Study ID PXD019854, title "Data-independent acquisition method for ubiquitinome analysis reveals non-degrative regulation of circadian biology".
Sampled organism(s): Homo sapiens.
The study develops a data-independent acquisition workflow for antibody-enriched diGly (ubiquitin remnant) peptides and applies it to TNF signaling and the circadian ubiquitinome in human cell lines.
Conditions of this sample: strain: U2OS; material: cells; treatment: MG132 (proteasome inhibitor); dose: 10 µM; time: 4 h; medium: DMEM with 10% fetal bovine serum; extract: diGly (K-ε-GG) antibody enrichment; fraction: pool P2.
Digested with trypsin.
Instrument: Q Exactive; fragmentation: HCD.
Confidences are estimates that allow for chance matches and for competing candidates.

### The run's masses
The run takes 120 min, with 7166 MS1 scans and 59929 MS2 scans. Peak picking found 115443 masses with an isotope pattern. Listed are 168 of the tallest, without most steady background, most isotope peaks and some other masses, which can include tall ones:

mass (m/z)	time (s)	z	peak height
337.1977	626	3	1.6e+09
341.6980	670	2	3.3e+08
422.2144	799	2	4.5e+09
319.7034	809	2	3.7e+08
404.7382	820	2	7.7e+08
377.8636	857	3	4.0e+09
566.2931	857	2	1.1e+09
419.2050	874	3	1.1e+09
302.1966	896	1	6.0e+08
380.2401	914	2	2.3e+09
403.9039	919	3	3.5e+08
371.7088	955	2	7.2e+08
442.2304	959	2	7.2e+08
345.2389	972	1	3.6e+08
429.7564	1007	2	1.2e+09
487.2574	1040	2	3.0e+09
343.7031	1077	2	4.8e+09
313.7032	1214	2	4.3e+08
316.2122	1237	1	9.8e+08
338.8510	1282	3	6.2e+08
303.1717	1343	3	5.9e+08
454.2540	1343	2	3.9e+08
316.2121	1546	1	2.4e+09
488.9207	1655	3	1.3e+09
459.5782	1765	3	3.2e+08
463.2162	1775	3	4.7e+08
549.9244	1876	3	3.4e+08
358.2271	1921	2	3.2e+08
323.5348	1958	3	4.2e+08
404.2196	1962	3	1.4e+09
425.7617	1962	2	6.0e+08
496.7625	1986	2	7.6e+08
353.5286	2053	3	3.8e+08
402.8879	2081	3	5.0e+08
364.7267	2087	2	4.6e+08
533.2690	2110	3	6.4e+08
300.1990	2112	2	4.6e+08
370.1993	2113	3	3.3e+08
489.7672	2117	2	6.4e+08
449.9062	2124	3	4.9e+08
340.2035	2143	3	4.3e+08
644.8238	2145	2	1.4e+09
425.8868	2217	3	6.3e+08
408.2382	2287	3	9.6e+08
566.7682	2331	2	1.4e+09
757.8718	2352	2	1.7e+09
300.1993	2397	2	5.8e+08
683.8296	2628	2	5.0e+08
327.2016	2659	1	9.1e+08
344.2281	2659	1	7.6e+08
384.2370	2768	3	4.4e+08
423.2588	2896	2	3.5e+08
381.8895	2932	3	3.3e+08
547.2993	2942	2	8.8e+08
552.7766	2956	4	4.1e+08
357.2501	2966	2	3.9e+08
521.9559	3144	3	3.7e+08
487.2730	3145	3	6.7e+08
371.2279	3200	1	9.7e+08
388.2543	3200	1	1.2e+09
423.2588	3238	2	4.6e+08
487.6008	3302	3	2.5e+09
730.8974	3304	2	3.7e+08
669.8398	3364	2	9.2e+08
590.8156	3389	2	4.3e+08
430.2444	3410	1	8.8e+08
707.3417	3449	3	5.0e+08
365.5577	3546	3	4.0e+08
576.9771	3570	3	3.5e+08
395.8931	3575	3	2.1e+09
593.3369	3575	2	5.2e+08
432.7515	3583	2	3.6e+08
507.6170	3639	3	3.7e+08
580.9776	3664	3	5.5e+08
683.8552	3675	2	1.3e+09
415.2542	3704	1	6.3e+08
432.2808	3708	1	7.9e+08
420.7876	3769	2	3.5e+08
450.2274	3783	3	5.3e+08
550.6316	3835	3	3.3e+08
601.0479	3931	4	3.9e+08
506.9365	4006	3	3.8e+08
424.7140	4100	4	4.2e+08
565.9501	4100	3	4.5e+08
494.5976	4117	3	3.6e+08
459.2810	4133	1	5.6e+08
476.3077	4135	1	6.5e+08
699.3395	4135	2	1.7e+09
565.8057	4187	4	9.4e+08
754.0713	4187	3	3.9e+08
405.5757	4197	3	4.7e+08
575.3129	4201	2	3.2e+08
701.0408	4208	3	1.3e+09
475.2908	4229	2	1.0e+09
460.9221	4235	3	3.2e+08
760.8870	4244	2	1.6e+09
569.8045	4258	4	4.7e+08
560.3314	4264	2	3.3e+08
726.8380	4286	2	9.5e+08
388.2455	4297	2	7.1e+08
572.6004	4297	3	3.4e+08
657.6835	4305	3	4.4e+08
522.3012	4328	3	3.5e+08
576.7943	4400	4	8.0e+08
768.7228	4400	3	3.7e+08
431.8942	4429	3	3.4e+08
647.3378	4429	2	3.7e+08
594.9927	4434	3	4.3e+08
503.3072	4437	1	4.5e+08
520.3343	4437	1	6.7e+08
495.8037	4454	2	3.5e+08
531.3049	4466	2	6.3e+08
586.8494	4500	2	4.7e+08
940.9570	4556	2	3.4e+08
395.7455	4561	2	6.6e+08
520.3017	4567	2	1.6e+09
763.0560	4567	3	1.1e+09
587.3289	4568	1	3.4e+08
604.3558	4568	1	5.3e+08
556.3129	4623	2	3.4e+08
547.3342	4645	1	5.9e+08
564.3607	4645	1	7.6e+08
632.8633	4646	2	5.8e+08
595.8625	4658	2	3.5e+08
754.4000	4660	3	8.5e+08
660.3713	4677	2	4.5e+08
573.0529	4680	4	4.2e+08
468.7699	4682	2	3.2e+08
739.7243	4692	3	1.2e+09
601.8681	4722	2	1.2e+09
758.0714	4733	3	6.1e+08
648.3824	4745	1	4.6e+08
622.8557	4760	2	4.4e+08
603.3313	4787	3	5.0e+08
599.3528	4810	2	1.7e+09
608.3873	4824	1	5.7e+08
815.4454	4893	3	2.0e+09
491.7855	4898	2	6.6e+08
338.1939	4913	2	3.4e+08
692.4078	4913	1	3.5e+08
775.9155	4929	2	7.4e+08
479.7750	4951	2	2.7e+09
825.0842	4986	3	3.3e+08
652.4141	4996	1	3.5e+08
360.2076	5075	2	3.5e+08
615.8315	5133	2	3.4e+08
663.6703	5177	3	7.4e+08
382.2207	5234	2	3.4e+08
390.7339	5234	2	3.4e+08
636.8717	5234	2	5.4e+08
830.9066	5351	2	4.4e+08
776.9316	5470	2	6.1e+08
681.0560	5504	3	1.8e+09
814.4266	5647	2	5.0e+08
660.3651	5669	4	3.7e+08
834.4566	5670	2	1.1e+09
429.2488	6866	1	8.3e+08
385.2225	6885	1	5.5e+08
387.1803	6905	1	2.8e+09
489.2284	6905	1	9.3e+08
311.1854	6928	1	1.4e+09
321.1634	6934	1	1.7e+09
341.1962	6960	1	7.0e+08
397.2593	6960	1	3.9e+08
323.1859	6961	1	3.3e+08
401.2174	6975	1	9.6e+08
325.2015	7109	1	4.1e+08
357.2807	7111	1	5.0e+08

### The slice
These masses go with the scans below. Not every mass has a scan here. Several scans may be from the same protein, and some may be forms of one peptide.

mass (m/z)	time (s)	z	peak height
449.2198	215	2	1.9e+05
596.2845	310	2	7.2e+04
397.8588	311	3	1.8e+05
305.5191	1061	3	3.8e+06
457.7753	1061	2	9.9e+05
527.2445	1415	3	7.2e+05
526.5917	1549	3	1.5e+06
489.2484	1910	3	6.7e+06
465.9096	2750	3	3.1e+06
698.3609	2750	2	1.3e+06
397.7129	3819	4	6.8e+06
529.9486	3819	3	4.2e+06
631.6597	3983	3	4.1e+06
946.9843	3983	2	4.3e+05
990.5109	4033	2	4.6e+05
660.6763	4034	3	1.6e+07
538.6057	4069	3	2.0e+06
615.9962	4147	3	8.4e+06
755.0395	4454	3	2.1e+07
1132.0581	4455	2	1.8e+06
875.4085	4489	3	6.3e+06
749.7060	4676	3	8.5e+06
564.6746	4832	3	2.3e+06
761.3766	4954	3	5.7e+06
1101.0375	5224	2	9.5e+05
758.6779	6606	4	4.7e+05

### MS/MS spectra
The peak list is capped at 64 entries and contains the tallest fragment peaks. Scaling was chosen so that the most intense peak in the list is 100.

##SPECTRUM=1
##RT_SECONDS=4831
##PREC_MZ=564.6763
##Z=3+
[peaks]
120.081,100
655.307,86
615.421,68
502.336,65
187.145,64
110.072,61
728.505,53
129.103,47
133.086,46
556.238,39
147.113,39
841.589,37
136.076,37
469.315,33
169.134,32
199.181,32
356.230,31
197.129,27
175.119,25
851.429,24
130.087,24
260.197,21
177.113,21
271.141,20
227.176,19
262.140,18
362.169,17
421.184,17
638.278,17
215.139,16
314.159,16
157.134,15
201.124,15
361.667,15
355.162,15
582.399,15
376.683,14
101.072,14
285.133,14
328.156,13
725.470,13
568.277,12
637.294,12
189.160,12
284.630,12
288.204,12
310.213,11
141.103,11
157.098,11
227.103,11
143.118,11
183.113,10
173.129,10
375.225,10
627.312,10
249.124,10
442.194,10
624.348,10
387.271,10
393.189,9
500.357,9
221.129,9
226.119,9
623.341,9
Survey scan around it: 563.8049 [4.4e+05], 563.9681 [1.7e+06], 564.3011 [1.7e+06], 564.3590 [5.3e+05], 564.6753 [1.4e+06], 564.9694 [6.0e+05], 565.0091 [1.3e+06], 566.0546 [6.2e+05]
Shortlist:
  SPEQNVPVILLK(gg)LK (almost certain)
From: IQ calmodulin-binding motif-containing protein 1 (IQCB1, Q15051)
Assignments: 655.307 (b6), 615.421 (y4), 502.336 (y3), 728.505 (y5), 129.103 (y1-H2O), 556.238 (b5), 147.113 (y1), 841.589 (y6), 469.315 (int. LLK(gg)), 851.429 (b8), 130.087 (y1-NH3), 260.197 (y2), 638.278 (b6-NH3), 355.162 (int. PEQ), 582.399 (int. ILLK(gg)), 101.072 (Imm-Q), 568.277 (int. PEQNV), 637.294 (b6-H2O), 310.213 (int. PVI), 157.098 (a2), 627.312 (a6), 442.194 (b4)

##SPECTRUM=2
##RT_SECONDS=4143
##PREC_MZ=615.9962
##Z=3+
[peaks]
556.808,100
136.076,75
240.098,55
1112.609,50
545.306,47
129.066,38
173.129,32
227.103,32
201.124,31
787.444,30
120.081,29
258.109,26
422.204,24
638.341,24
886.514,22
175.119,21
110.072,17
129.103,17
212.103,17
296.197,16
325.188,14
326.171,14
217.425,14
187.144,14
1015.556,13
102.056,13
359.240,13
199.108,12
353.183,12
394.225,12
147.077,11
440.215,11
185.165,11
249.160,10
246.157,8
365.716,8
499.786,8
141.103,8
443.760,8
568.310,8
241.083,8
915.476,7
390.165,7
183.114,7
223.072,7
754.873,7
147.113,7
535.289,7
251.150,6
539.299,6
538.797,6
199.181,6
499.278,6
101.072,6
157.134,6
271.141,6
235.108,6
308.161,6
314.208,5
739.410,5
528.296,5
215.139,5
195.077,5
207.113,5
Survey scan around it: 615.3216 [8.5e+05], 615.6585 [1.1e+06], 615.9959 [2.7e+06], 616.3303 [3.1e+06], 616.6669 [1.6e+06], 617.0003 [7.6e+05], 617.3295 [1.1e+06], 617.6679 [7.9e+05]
Shortlist:
  EQISLYPEVK(gg)GEIAR (almost certain)
From: NADH dehydrogenase [ubiquinone] 1 alpha subcomplex assembly factor 4 (NDUFAF4, Q9P032)
Assignments: 556.808 (y9^2+), 136.076 (Imm-Y), 240.098 (b2-H2O), 1112.609 (y9), 545.306 (y5), 173.129 (int. IS-CO), 227.103 (int. PE), 201.124 (int. IS), 787.444 (y6), 258.109 (b2), 638.341 (y10^2+), 886.514 (y7), 175.119 (y1), 296.197 (int. ISL-H2O), 326.171 (int. PEV), 1015.556 (y8), 102.056 (a1), 359.240 (y3), 199.108 (int. PE-CO), 353.183 (b3-H2O), 394.225 (y6^2+), 440.215 (b4-H2O), 246.157 (y2), 443.760 (y7^2+), 568.310 (int. PEVK(gg)), 241.083 (b2-NH3), 390.165 (int. YPE), 183.114 (int. IS-H2O), 499.278 (y8-H2O^2+), 101.072 (Imm-Q), 308.161 (int. PEV-H2O), 314.208 (int. ISL)

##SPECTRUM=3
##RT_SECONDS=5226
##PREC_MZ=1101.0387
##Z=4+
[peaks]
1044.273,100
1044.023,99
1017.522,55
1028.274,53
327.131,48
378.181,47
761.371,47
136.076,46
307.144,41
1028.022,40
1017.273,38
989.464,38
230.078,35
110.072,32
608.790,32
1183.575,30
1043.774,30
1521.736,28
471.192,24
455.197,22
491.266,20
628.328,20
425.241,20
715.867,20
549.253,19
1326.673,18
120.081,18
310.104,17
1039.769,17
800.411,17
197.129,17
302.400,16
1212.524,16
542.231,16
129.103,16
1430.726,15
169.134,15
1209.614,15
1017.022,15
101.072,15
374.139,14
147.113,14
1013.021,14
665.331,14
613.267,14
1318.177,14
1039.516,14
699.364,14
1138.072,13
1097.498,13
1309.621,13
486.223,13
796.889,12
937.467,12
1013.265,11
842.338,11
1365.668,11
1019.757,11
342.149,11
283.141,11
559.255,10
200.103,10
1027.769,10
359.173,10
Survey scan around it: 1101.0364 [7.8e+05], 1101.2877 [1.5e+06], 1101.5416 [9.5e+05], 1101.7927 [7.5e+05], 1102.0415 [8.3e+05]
Shortlist: none found

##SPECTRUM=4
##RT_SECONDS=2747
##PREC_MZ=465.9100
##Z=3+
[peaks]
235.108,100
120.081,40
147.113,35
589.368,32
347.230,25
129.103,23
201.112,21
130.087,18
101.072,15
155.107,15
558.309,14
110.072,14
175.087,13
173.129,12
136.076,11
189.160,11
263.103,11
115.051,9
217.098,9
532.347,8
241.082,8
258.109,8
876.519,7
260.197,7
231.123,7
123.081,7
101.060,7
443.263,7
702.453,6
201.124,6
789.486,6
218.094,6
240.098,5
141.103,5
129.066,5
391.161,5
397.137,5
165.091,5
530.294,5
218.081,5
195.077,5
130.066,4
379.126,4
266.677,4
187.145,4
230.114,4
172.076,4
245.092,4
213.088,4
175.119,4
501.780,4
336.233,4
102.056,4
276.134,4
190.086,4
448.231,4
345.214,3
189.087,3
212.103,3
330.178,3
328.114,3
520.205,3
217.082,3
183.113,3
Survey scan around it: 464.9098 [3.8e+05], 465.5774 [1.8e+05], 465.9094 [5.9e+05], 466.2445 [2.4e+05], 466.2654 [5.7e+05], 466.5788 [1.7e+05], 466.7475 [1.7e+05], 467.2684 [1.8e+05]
Shortlist:
  DFQESSIK(gg)SLK (almost certain)
From: BRCA1-A complex subunit RAP80 (UIMC1, Q96RL1)
Assignments: 235.108 (a2), 120.081 (Imm-F), 147.113 (y1), 589.368 (y4), 347.230 (y3), 129.103 (y1-H2O), 130.087 (y1-NH3), 101.072 (Imm-Q), 558.309 (y9-H2O^2+), 173.129 (int. SI-CO), 263.103 (b2), 258.109 (int. QE), 876.519 (y7), 260.197 (y2), 443.263 (int. SIK(gg)), 702.453 (y5), 201.124 (int. SI), 789.486 (y6), 240.098 (int. QE-H2O), 391.161 (b3), 530.294 (int. SSIK(gg)), 230.114 (int. QE-CO), 245.092 (b2-H2O), 102.056 (Imm-E), 276.134 (int. FQ), 189.087 (int. ES-CO), 330.178 (int. K(gg)S), 520.205 (b4), 217.082 (int. ES), 183.113 (int. SI-H2O)

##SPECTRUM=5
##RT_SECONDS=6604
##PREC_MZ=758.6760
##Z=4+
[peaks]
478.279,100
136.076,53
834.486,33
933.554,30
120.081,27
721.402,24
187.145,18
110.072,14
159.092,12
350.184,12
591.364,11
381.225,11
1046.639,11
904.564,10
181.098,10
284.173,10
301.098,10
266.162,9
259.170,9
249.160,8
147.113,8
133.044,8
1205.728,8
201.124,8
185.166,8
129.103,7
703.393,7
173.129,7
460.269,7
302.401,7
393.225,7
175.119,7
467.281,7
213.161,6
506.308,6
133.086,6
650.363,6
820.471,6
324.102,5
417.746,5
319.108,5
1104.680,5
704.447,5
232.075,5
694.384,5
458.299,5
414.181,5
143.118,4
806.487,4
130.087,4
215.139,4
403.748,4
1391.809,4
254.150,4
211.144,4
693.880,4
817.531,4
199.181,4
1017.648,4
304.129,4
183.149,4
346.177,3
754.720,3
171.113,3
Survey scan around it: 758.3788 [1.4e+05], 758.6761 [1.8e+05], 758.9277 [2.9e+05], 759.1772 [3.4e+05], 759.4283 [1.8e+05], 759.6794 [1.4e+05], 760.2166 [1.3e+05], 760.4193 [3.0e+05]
Shortlist:
  LAAHLGSALVLYC(cam)ASLWTSLSLLLPPHK (almost certain)
From: Heme A synthase COX15 (COX15, Q7KZN9)
Assignments: 478.279 (y4), 136.076 (Imm-Y), 834.486 (b9), 933.554 (b10), 721.402 (b8), 110.072 (Imm-H), 159.092 (Imm-W), 591.364 (y5), 381.225 (y3), 1046.639 (b11), 904.564 (y8), 284.173 (y2), 301.098 (int. C(cam)AS-H2O), 266.162 (y2-H2O), 147.113 (y1), 133.044 (Imm-C(cam)), 1205.728 (y11), 201.124 (int. SL), 185.166 (int. LV-CO), 129.103 (y1-H2O), 703.393 (b8-H2O), 173.129 (int. SL-CO), 460.269 (y4-H2O), 393.225 (b4), 467.281 (b10^2+), 213.161 (int. LV), 506.308 (b5), 650.363 (b7), 324.102 (int. YC(cam)), 417.746 (b9^2+), 319.108 (int. C(cam)AS), 1104.680 (y10), 704.447 (y6), 232.075 (int. C(cam)A), 143.118 (int. LG-CO), 806.487 (a9), 130.087 (y1-NH3), 1391.809 (y12), 211.144 (int. LP), 817.531 (y7), 1017.648 (y9), 183.149 (int. LP-CO), 171.113 (int. LG)

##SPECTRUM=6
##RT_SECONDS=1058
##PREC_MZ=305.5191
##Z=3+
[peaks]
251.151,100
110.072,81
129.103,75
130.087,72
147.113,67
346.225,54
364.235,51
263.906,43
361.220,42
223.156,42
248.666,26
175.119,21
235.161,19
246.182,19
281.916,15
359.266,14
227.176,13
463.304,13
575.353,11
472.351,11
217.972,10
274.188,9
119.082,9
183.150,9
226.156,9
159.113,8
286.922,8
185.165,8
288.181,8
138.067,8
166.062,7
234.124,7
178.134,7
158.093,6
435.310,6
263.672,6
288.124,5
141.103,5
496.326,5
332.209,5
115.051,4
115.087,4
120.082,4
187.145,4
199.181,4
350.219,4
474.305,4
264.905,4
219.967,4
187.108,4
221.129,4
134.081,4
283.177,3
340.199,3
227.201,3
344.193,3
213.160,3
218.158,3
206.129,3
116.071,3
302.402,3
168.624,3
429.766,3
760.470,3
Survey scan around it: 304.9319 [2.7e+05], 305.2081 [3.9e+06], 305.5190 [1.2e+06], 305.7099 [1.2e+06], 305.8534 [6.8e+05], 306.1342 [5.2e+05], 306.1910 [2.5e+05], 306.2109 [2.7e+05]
Shortlist:
  PK(gg)TISVR (highly likely)
From: Moesin (MSN, P26038)
Assignments: 361.220 (y3), 175.119 (y1), 575.353 (y5), 274.188 (y2), 288.181 (y5^2+), 158.093 (y1-NH3), 474.305 (y4), 221.129 (b3^2+), 340.199 (b2), 344.193 (y3-NH3)

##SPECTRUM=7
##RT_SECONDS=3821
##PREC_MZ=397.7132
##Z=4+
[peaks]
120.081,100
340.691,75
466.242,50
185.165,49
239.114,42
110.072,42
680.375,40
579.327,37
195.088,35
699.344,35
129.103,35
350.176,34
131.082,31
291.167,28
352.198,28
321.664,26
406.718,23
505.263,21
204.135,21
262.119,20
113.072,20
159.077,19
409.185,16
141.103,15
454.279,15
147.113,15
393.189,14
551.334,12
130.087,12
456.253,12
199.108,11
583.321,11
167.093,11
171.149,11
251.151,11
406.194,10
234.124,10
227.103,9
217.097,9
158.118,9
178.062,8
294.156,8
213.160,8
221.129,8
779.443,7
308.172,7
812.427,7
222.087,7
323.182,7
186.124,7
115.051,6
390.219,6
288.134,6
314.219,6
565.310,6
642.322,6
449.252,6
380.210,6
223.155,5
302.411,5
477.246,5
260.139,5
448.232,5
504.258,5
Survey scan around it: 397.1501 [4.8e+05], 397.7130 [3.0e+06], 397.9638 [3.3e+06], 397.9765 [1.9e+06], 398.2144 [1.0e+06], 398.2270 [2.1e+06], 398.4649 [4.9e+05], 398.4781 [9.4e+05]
Shortlist:
  GTFNFK(gg)VPELHGK (almost certain)
From: Embigin (EMB, Q6PCB8)
Assignments: 120.081 (Imm-F), 340.691 (y6^2+), 110.072 (Imm-H), 680.375 (y6), 129.103 (y1-H2O), 131.082 (a2), 204.135 (y2), 159.077 (b2), 409.185 (int. FNF), 454.279 (y4), 147.113 (y1), 130.087 (y1-NH3), 583.321 (y5), 779.443 (y7), 308.172 (int. LHG), 323.182 (y3-H2O), 186.124 (y2-H2O), 288.134 (b3-H2O), 565.310 (y5-H2O), 477.246 (int. PELH), 504.258 (int. NFK(gg))

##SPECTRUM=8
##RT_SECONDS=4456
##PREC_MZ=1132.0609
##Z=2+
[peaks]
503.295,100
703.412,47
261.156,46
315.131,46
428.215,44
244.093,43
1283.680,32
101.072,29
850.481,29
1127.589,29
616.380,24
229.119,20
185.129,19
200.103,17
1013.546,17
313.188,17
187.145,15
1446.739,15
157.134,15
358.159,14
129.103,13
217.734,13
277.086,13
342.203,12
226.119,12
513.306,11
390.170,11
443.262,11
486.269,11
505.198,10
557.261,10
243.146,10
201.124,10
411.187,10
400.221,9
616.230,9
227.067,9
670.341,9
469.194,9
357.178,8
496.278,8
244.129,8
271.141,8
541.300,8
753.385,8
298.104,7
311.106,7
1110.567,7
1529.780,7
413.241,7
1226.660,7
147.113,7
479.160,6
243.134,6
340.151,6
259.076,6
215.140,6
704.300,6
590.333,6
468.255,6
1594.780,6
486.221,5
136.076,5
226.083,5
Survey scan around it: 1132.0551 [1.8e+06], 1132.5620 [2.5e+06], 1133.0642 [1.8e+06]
Shortlist:
  IAQDLEM(ox)YGVNYFSIK(gg)NK (almost certain)
From: Moesin (MSN, P26038)
Assignments: 503.295 (y3), 703.412 (y5), 261.156 (y2), 315.131 (int. AQD), 428.215 (b4), 244.093 (int. QD), 1283.680 (y10), 101.072 (Imm-Q), 850.481 (y6), 1127.589 (y8), 616.380 (y4), 229.119 (int. DL), 185.129 (b2), 200.103 (int. AQ), 1013.546 (y7), 313.188 (b3), 1446.739 (y11), 157.134 (a2), 358.159 (int. DLE), 129.103 (y1-H2O), 277.086 (int. EM(ox)), 513.306 (a5), 390.170 (int. LEM(ox)), 443.262 (int. SIK(gg)), 486.269 (y3-NH3), 505.198 (int. DLEM(ox)), 243.146 (y2-H2O), 201.124 (int. SI), 411.187 (b4-NH3), 400.221 (a4), 670.341 (b6), 357.178 (int. QDL), 244.129 (y2-NH3), 271.141 (int. GVN), 541.300 (b5), 753.385 (b7-CH4SO), 311.106 (int. M(ox)Y), 1110.567 (y8-NH3), 1529.780 (y12-CH4SO), 1226.660 (y9), 147.113 (y1), 243.134 (int. LE), 340.151 (int. DLE-H2O), 259.076 (int. EM(ox)-H2O), 215.140 (int. LE-CO), 590.333 (int. FSIK(gg)), 486.221 (int. QDLE), 136.076 (Imm-Y)

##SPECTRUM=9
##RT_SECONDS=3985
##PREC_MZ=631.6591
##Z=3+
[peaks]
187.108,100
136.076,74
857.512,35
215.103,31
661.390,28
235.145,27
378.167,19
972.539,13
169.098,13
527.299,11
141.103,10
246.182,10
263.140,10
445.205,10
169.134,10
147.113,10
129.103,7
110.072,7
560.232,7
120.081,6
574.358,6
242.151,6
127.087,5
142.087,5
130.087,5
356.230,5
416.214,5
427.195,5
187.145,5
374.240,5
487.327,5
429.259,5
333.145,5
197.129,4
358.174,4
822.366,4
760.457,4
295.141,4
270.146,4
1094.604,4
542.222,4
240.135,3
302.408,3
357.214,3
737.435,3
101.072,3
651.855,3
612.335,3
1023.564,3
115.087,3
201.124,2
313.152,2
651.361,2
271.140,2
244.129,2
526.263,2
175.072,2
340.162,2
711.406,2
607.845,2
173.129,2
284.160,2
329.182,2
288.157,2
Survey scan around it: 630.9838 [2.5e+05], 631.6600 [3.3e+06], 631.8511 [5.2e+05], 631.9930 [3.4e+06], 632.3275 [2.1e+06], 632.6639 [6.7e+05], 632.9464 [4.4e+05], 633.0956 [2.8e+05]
Shortlist:
  DVYVDSK(gg)DPVSSLQVK (almost certain)
From: NADH dehydrogenase [ubiquinone] 1 alpha subcomplex assembly factor 4 (NDUFAF4, Q9P032)
Assignments: 187.108 (a2), 136.076 (Imm-Y), 857.512 (y8), 215.103 (b2), 661.390 (y6), 235.145 (int. VY-CO), 378.167 (b3), 972.539 (y9), 246.182 (y2), 263.140 (int. VY), 445.205 (int. DSK(gg)), 169.134 (int. PV-CO), 147.113 (y1), 129.103 (y1-H2O), 560.232 (int. DSK(gg)D), 574.358 (y5), 242.151 (int. LQ), 130.087 (y1-NH3), 356.230 (y3-H2O), 416.214 (int. SSLQ), 427.195 (int. DSK(gg)-H2O), 374.240 (y3), 487.327 (y4), 429.259 (y8^2+), 197.129 (int. PV), 358.174 (int. K(gg)D), 760.457 (y7), 270.146 (int. SSL-H2O), 357.214 (y3-NH3), 101.072 (Imm-Q), 612.335 (int. PVSSLQ), 201.124 (int. SL), 651.361 (y11^2+), 175.072 (int. SS), 607.845 (y10^2+), 173.129 (int. SL-CO), 284.160 (int. PVS), 329.182 (int. SLQ), 288.157 (int. SSL)

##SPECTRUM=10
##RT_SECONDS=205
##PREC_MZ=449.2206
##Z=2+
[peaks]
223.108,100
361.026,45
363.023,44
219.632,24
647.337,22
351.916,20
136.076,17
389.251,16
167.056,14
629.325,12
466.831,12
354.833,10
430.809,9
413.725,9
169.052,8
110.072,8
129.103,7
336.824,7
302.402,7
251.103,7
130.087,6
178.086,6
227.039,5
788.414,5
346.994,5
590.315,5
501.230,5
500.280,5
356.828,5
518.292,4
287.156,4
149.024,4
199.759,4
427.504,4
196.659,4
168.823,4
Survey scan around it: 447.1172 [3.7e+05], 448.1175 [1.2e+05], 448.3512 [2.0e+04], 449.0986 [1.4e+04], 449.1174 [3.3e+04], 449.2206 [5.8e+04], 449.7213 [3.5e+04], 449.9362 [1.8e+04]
Shortlist: unidentified

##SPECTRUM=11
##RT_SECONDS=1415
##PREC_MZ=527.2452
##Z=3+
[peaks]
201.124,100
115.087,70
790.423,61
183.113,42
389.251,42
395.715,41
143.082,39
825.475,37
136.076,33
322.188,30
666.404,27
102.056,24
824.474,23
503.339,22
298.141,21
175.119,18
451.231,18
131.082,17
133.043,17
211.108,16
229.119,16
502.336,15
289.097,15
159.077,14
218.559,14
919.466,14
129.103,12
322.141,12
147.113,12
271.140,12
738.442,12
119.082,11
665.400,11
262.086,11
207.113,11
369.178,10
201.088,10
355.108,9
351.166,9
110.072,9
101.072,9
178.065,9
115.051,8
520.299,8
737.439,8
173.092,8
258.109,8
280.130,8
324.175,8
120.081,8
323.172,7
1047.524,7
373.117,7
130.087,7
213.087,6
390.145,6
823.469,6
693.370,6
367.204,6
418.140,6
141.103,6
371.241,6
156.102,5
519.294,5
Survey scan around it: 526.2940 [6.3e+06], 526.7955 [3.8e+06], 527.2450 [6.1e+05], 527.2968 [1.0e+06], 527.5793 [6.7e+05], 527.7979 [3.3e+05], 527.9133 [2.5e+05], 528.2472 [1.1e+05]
Shortlist:
  AAETC(cam)QEPK(gg)EFR (almost certain)
From: NADH dehydrogenase [ubiquinone] 1 alpha subcomplex assembly factor 4 (NDUFAF4, Q9P032)
Assignments: 115.087 (a2), 790.423 (y5), 395.715 (y5^2+), 143.082 (b2), 322.188 (y2), 102.056 (Imm-E), 175.119 (y1), 451.231 (y3), 133.043 (Imm-C(cam)), 919.466 (y6), 101.072 (Imm-Q), 120.081 (Imm-F), 1047.524 (y7), 390.145 (int. TC(cam)Q), 693.370 (y4), 418.140 (int. C(cam)QE)

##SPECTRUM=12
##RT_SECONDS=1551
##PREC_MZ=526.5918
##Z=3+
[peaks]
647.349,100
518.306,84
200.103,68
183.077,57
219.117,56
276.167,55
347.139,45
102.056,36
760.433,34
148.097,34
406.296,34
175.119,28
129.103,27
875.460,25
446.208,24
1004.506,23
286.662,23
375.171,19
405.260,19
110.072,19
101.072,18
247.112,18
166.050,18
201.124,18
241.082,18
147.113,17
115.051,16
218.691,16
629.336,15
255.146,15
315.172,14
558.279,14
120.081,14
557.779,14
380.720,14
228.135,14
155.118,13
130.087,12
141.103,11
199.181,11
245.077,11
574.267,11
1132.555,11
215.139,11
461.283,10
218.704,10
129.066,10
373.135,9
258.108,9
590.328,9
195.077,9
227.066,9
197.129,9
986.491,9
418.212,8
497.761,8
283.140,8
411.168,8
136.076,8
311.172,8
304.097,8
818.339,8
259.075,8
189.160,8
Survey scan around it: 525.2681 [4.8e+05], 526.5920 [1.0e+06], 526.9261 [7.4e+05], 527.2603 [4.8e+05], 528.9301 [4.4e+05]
Shortlist:
  AQM(ox)VQEDLEK(gg)TR (almost certain)
From: Moesin (MSN, P26038)
Assignments: 647.349 (y4), 518.306 (y3), 200.103 (b2), 183.077 (b2-NH3), 219.117 (int. M(ox)V-CO), 276.167 (y2), 347.139 (b3), 102.056 (Imm-E), 760.433 (y5), 175.119 (y1), 875.460 (y6), 446.208 (b4), 1004.506 (y7), 375.171 (int. QM(ox)V), 101.072 (Imm-Q), 247.112 (int. M(ox)V), 629.336 (y4-H2O), 315.172 (y4-H2O^2+), 558.279 (y8-H2O^2+ 13C), 557.779 (y8-H2O^2+), 380.720 (y5^2+), 228.135 (int. VQ), 245.077 (int. ED), 574.267 (b5), 1132.555 (y8), 373.135 (int. QED), 258.108 (int. QE), 227.066 (int. ED-H2O), 986.491 (y7-H2O), 418.212 (a4), 283.140 (b3-CH4SO), 818.339 (b7)

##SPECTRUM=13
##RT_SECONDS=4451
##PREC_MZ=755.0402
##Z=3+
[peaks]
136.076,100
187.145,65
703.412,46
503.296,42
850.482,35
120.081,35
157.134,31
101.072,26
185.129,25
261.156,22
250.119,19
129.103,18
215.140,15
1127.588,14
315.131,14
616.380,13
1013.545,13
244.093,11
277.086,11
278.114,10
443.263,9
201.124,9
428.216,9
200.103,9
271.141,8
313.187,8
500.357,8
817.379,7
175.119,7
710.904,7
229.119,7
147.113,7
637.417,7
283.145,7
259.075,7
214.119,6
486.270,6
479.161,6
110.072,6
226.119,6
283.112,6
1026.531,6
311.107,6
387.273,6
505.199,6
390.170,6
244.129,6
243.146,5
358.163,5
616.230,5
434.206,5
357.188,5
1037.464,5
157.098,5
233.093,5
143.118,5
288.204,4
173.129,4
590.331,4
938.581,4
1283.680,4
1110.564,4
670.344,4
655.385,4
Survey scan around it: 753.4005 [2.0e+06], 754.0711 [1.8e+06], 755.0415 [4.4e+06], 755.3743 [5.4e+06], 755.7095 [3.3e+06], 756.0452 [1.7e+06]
The same neutral mass as scan 8, at another charge and at about the same time. The peaks in common include scan 8's y2, y3, y4, y5, y6, y7, y8 and y10.
Shortlist:
  IAQDLEM(ox)YGVNYFSIK(gg)NK (almost certain)
From: Moesin (MSN, P26038)
Assignments: 136.076 (Imm-Y), 703.412 (y5), 503.296 (y3), 850.482 (y6), 120.081 (Imm-F), 157.134 (a2), 101.072 (Imm-Q), 185.129 (b2), 261.156 (y2), 250.119 (int. NY-CO), 129.103 (y1-H2O), 1127.588 (y8), 315.131 (int. AQD), 616.380 (y4), 1013.545 (y7), 244.093 (int. QD), 277.086 (int. EM(ox)), 278.114 (int. NY), 443.263 (int. SIK(gg)), 201.124 (int. SI), 428.216 (b4), 200.103 (int. AQ), 271.141 (int. GVN), 313.187 (b3), 817.379 (b7), 229.119 (int. DL), 147.113 (y1), 259.075 (int. EM(ox)-H2O), 214.119 (int. VN), 486.270 (y3-NH3), 283.112 (int. M(ox)Y-CO), 311.107 (int. M(ox)Y), 505.199 (int. DLEM(ox)), 390.170 (int. LEM(ox)), 244.129 (y2-NH3), 243.146 (y2-H2O), 358.163 (int. DLE), 434.206 (int. YGVN), 357.188 (int. K(gg)N), 1037.464 (b9), 157.098 (int. GV), 173.129 (int. SI-CO), 590.331 (int. FSIK(gg)), 1283.680 (y10), 1110.564 (y8-NH3), 670.344 (b6)

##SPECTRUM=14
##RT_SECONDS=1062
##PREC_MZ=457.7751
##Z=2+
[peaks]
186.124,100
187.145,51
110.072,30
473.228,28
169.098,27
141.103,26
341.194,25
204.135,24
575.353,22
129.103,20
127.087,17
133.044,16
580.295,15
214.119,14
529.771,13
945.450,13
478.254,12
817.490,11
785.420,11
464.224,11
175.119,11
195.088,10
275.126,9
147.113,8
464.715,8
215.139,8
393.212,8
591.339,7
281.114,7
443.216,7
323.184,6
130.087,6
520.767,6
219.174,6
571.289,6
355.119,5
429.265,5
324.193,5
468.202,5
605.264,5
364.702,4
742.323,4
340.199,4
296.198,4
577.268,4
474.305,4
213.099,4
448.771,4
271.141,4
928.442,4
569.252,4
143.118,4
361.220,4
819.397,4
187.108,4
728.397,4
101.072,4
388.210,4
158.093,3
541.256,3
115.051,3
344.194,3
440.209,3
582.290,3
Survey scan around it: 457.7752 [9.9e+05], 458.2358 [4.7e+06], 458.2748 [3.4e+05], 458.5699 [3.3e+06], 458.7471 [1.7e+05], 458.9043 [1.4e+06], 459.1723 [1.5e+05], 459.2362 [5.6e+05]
Same neutral mass as scan 6, at another charge and at about the same time. Recurring here: scan 6's b2, y1, y3, y4 and y5.
Shortlist:
  PK(gg)TISVR (highly likely)
From: Moesin (MSN, P26038)
Assignments: 575.353 (y5), 817.490 (y6), 175.119 (y1), 340.199 (b2), 474.305 (y4), 448.771 (p-H2O^2+), 361.220 (y3), 158.093 (y1-NH3), 344.194 (y3-NH3)
Apparently also in the isolation window: NVTLC(cam)GHLHHGK/3 at m/z 458.23, with 147.113 (y1), 204.135 (y2), 214.119 (b2), 341.194 (y3), 478.254 (y4), 591.339 (y5), 728.397 (y6), 785.420 (y7), 945.450 (y8)

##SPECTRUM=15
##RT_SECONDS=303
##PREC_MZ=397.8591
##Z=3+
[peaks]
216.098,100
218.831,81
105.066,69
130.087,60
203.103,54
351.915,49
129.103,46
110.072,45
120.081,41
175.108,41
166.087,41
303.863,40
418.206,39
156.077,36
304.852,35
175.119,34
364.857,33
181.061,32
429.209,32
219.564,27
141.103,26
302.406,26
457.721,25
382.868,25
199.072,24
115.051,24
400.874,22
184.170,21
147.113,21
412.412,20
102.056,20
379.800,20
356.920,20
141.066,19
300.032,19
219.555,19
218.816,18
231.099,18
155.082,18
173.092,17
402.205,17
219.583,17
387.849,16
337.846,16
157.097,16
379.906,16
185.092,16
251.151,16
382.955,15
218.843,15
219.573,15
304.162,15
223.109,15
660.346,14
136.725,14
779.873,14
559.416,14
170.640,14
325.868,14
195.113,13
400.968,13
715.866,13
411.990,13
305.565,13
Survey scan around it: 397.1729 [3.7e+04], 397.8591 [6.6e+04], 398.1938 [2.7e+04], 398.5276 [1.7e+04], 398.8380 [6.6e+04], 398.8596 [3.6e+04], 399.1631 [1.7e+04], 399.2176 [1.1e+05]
Shortlist:
  TTEAEK(gg)NER (highly likely)
From: Moesin (MSN, P26038)
Assignments: 203.103 (b2), 175.108 (a2), 418.206 (y3), 175.119 (y1), 102.056 (Imm-E), 185.092 (b2-H2O), 304.162 (y2), 660.346 (y4)

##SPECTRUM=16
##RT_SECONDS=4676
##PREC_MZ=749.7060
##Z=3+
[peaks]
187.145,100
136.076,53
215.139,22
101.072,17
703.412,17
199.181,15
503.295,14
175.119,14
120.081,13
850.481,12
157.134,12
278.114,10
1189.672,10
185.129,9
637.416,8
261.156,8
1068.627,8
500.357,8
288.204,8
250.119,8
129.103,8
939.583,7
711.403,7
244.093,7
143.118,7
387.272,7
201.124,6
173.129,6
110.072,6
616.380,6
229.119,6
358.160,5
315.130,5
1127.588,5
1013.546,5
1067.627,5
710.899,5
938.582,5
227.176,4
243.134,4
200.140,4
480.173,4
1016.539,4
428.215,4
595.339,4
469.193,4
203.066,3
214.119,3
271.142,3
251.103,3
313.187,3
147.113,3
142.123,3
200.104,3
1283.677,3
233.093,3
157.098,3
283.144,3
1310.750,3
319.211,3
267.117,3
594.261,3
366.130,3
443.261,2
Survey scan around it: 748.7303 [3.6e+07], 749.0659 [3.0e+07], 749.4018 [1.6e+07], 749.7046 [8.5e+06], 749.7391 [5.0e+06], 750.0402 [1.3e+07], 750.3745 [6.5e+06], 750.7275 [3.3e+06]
Against scan 13, the neutral mass is about 16.00 Da lighter. The peaks in common include that scan's y2, y3, y4, y5, y6, y7, y8 and y10.
Shortlist:
  IAQDLEMYGVNYFSIK(gg)NK (highly likely)
From: Moesin (MSN, P26038)
Assignments: 136.076 (Imm-Y), 101.072 (Imm-Q), 703.412 (y5), 503.295 (y3), 120.081 (Imm-F), 850.481 (y6), 157.134 (a2), 185.129 (b2), 261.156 (y2), 129.103 (y1-H2O), 616.380 (y4), 358.160 (int. DLE), 315.130 (int. AQD), 1127.588 (y8), 1013.546 (y7), 428.215 (b4), 271.142 (int. GVN), 313.187 (b3), 147.113 (y1), 1283.677 (y10), 443.261 (int. SIK(gg))

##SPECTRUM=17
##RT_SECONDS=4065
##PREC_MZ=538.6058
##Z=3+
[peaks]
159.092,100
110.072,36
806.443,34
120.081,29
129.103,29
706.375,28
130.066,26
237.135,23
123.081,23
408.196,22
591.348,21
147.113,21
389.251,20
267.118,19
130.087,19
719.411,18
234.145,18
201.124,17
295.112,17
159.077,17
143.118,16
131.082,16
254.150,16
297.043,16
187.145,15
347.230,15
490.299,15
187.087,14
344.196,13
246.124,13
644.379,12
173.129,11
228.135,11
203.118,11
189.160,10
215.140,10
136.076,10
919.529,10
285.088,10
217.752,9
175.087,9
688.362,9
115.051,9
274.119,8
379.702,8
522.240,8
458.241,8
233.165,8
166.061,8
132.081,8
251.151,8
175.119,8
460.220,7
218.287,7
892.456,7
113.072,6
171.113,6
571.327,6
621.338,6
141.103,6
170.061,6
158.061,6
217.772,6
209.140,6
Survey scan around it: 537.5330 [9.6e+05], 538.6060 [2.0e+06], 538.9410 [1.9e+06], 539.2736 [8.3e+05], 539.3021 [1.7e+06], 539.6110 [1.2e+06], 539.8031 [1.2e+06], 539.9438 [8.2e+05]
Shortlist:
  M(ox)FIGGLSWDTTK(gg)K (almost certain)
From: Heterogeneous nuclear ribonucleoprotein D0 (HNRNPD, Q14103)
Assignments: 159.092 (Imm-W), 120.081 (Imm-F), 129.103 (y1-H2O), 706.375 (y5), 408.196 (b3), 591.348 (y4), 147.113 (y1), 389.251 (y2), 267.118 (a2), 130.087 (y1-NH3), 295.112 (b2), 490.299 (y3), 344.196 (b3-CH4SO), 228.135 (int. IGG), 688.362 (y5-H2O), 522.240 (b5), 458.241 (b5-CH4SO), 892.456 (y6), 571.327 (b6-CH4SO)

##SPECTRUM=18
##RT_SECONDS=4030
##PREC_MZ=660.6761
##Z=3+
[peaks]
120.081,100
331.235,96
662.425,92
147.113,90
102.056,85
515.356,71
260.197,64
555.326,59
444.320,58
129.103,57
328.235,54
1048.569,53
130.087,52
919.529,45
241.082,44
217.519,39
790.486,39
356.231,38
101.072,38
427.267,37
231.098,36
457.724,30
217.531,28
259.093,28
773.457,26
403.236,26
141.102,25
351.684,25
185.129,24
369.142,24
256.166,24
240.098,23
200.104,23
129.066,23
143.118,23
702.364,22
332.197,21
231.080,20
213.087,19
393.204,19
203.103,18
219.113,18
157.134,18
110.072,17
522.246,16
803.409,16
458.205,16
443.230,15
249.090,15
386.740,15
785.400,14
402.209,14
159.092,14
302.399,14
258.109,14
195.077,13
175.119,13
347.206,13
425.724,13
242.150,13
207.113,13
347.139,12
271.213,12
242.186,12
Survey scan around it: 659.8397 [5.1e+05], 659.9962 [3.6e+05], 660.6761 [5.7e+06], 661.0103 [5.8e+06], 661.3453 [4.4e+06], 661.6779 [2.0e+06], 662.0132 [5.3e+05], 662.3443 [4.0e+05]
Shortlist:
  K(gg)IAQM(ox)TEEEQFALALK (almost certain)
From: BRCA1-A complex subunit RAP80 (UIMC1, Q96RL1)
Assignments: 120.081 (Imm-F), 331.235 (y3), 662.425 (y6), 147.113 (y1), 102.056 (Imm-E), 515.356 (y5), 260.197 (y2), 555.326 (b4), 444.320 (y4), 129.103 (y1-H2O), 328.235 (a2), 1048.569 (y9), 130.087 (y1-NH3), 919.529 (y8), 241.082 (int. EE-H2O), 790.486 (y7), 356.231 (b2), 101.072 (Imm-Q), 427.267 (b3), 231.098 (int. TE), 457.724 (b7-H2O^2+), 259.093 (int. EE), 773.457 (y7-NH3), 403.236 (int. FALA), 351.684 (b5^2+), 185.129 (int. IA), 256.166 (int. ALA), 240.098 (int. EQ-H2O), 200.104 (int. AQ), 702.364 (b5), 332.197 (int. FAL), 231.080 (int. M(ox)T-H2O), 213.087 (int. TE-H2O), 393.204 (b6-H2O^2+), 203.103 (int. TE-CO), 219.113 (int. FA), 157.134 (int. IA-CO), 522.246 (b8-H2O^2+), 803.409 (b6), 249.090 (int. M(ox)T), 785.400 (b6-H2O), 402.209 (b6^2+), 258.109 (int. EQ), 347.139 (int. AQM(ox)), 242.186 (y2-H2O)

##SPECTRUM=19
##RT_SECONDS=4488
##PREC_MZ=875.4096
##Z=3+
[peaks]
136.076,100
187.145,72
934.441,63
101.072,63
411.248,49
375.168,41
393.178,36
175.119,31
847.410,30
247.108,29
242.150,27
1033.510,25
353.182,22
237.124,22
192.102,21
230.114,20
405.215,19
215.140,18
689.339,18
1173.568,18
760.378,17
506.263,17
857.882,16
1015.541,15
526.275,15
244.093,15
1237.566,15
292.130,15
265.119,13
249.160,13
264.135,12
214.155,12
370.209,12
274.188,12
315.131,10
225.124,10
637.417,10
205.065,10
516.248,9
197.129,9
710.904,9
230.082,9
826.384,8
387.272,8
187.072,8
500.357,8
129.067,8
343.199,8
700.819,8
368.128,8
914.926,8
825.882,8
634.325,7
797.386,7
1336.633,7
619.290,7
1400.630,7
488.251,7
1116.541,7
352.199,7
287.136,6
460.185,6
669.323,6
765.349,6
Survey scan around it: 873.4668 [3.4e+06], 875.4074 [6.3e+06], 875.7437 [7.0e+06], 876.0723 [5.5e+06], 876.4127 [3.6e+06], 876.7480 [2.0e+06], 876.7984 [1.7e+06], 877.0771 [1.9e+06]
Shortlist:
  YTQLQYIGEGAYGM(ox)VSSAYDHVR (almost certain)
From: Mitogen-activated protein kinase 3 (MAPK3, P27361)
Assignments: 136.076 (Imm-Y), 934.441 (y8), 101.072 (Imm-Q), 411.248 (y3), 375.168 (b3-H2O), 393.178 (b3), 175.119 (y1), 847.410 (y7), 247.108 (b2-H2O), 242.150 (int. QL), 1033.510 (y9), 237.124 (a2), 230.114 (int. TQ), 405.215 (int. LQY), 689.339 (y5), 1173.568 (y11-CH4SO), 760.378 (y6), 506.263 (b4), 857.882 (y16^2+), 526.275 (y4), 244.093 (int. GEG), 1237.566 (y11), 292.130 (int. QY), 265.119 (b2), 264.135 (int. QY-CO), 214.155 (int. QL-CO), 370.209 (int. QLQ), 274.188 (y2), 315.131 (int. GEGA), 205.065 (int. GM(ox)), 826.384 (y16-CH4SO^2+ 13C), 187.072 (int. GE), 129.067 (int. GA), 343.199 (int. TQL), 700.819 (y12^2+), 368.128 (int. YGM(ox)), 825.882 (y16-CH4SO^2+), 634.325 (b5), 797.386 (b6), 1336.633 (y12-CH4SO), 619.290 (y11^2+), 1400.630 (y12), 488.251 (b4-H2O), 1116.541 (y10-CH4SO)

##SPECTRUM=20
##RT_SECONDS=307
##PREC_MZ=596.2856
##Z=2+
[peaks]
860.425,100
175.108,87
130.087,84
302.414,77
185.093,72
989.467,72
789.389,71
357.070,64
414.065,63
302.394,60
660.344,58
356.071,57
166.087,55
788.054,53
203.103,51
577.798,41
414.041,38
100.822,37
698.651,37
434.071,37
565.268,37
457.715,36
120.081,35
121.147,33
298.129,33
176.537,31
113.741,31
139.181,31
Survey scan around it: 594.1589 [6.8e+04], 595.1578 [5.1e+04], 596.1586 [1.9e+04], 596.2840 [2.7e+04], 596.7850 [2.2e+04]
Shortlist:
  TTEAEK(gg)NER (almost certain)
From: Moesin (MSN, P26038)
Assignments: 860.425 (y6), 175.108 (a2), 185.093 (b2-H2O), 989.467 (y7), 789.389 (y5), 660.344 (y4), 203.103 (b2)

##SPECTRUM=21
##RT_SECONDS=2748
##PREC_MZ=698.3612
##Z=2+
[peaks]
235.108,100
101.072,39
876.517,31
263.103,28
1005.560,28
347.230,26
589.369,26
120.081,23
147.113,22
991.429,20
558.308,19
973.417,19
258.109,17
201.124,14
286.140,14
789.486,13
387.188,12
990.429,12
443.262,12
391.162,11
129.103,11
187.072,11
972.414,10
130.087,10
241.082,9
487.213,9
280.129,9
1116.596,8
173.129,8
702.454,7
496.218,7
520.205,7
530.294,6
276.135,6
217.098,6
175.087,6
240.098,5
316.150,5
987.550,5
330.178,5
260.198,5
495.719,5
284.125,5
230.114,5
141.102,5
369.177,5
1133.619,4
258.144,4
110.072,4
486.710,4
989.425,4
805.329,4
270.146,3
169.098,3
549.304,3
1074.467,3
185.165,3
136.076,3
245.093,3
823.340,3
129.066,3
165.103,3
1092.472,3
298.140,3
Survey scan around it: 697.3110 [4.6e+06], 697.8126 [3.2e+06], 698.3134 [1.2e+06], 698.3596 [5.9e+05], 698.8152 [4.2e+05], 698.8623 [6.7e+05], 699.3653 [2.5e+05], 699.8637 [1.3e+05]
Same neutral mass as scan 4, at another charge and at about the same time. Recurring here: scan 4's b4, y1, y2, y3, y4, y5, y6 and y7.
Shortlist:
  DFQESSIK(gg)SLK (almost certain)
From: BRCA1-A complex subunit RAP80 (UIMC1, Q96RL1)
Assignments: 235.108 (a2), 101.072 (Imm-Q), 876.517 (y7), 263.103 (b2), 1005.560 (y8), 347.230 (y3), 589.369 (y4), 120.081 (Imm-F), 147.113 (y1), 558.308 (y9-H2O^2+), 258.109 (int. QE), 201.124 (int. SI), 789.486 (y6), 443.262 (int. SIK(gg)), 391.162 (b3), 129.103 (y1-H2O), 130.087 (y1-NH3), 1116.596 (y9-NH3), 173.129 (int. SI-CO), 702.454 (y5), 520.205 (b4), 530.294 (int. SSIK(gg)), 276.135 (int. FQ), 240.098 (int. QE-H2O), 987.550 (y8-H2O), 330.178 (int. K(gg)S), 260.198 (y2), 230.114 (int. QE-CO), 1133.619 (y9), 245.093 (b2-H2O)

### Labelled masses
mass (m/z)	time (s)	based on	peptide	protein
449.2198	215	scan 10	unassigned	-
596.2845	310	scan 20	TTEAEK(gg)NER	MSN
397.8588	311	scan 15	TTEAEK(gg)NER	MSN
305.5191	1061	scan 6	PK(gg)TISVR	MSN
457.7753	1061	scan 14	PK(gg)TISVR	MSN
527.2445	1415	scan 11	AAETC(cam)QEPK(gg)EFR	NDUFAF4
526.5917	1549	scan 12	AQM(ox)VQEDLEK(gg)TR	MSN
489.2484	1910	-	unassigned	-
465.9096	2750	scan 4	DFQESSIK(gg)SLK	UIMC1
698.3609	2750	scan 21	DFQESSIK(gg)SLK	UIMC1
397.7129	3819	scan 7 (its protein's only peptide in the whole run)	GTFNFK(gg)VPELHGK	EMB (rests on one peptide)
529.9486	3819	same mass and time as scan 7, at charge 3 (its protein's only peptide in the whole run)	GTFNFK(gg)VPELHGK	EMB (rests on one peptide)
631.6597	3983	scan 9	DVYVDSK(gg)DPVSSLQVK	NDUFAF4
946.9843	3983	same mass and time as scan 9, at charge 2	DVYVDSK(gg)DPVSSLQVK	NDUFAF4
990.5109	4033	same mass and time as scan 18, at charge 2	K(gg)IAQM(ox)TEEEQFALALK	UIMC1
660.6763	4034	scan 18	K(gg)IAQM(ox)TEEEQFALALK	UIMC1
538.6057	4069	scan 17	M(ox)FIGGLSWDTTK(gg)K	HNRNPD
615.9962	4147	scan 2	EQISLYPEVK(gg)GEIAR	NDUFAF4
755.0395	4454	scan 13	IAQDLEM(ox)YGVNYFSIK(gg)NK	MSN
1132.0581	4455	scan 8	IAQDLEM(ox)YGVNYFSIK(gg)NK	MSN
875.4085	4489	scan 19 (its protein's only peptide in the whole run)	YTQLQYIGEGAYGM(ox)VSSAYDHVR	MAPK3 (rests on one peptide)
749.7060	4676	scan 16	IAQDLEMYGVNYFSIK(gg)NK	MSN
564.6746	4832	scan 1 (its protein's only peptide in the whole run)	SPEQNVPVILLK(gg)LK	IQCB1 (rests on one peptide)
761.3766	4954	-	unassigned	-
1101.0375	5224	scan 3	unassigned	-
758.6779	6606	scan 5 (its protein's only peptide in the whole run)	LAAHLGSALVLYC(cam)ASLWTSLSLLLPPHK	COX15 (rests on one peptide)

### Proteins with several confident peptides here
- Scans 2, 9 and 11: 3 peptides of NADH dehydrogenase [ubiquinone] 1 alpha subcomplex assembly factor 4 (NDUFAF4, Q9P032). These scans cover residues 42-56 and 67-94 of its 175 residues.
- Scans 4, 18 and 21: 2 peptides of BRCA1-A complex subunit RAP80 (UIMC1, Q96RL1). These scans cover residues 75-90 and 375-385 of its 719 residues.
- Scans 6, 8, 12, 13, 14, 15, 16 and 20: 4 peptides of Moesin (MSN, P26038). These scans cover residues 2-8, 194-211, 449-460 and 509-517 of its 577 residues.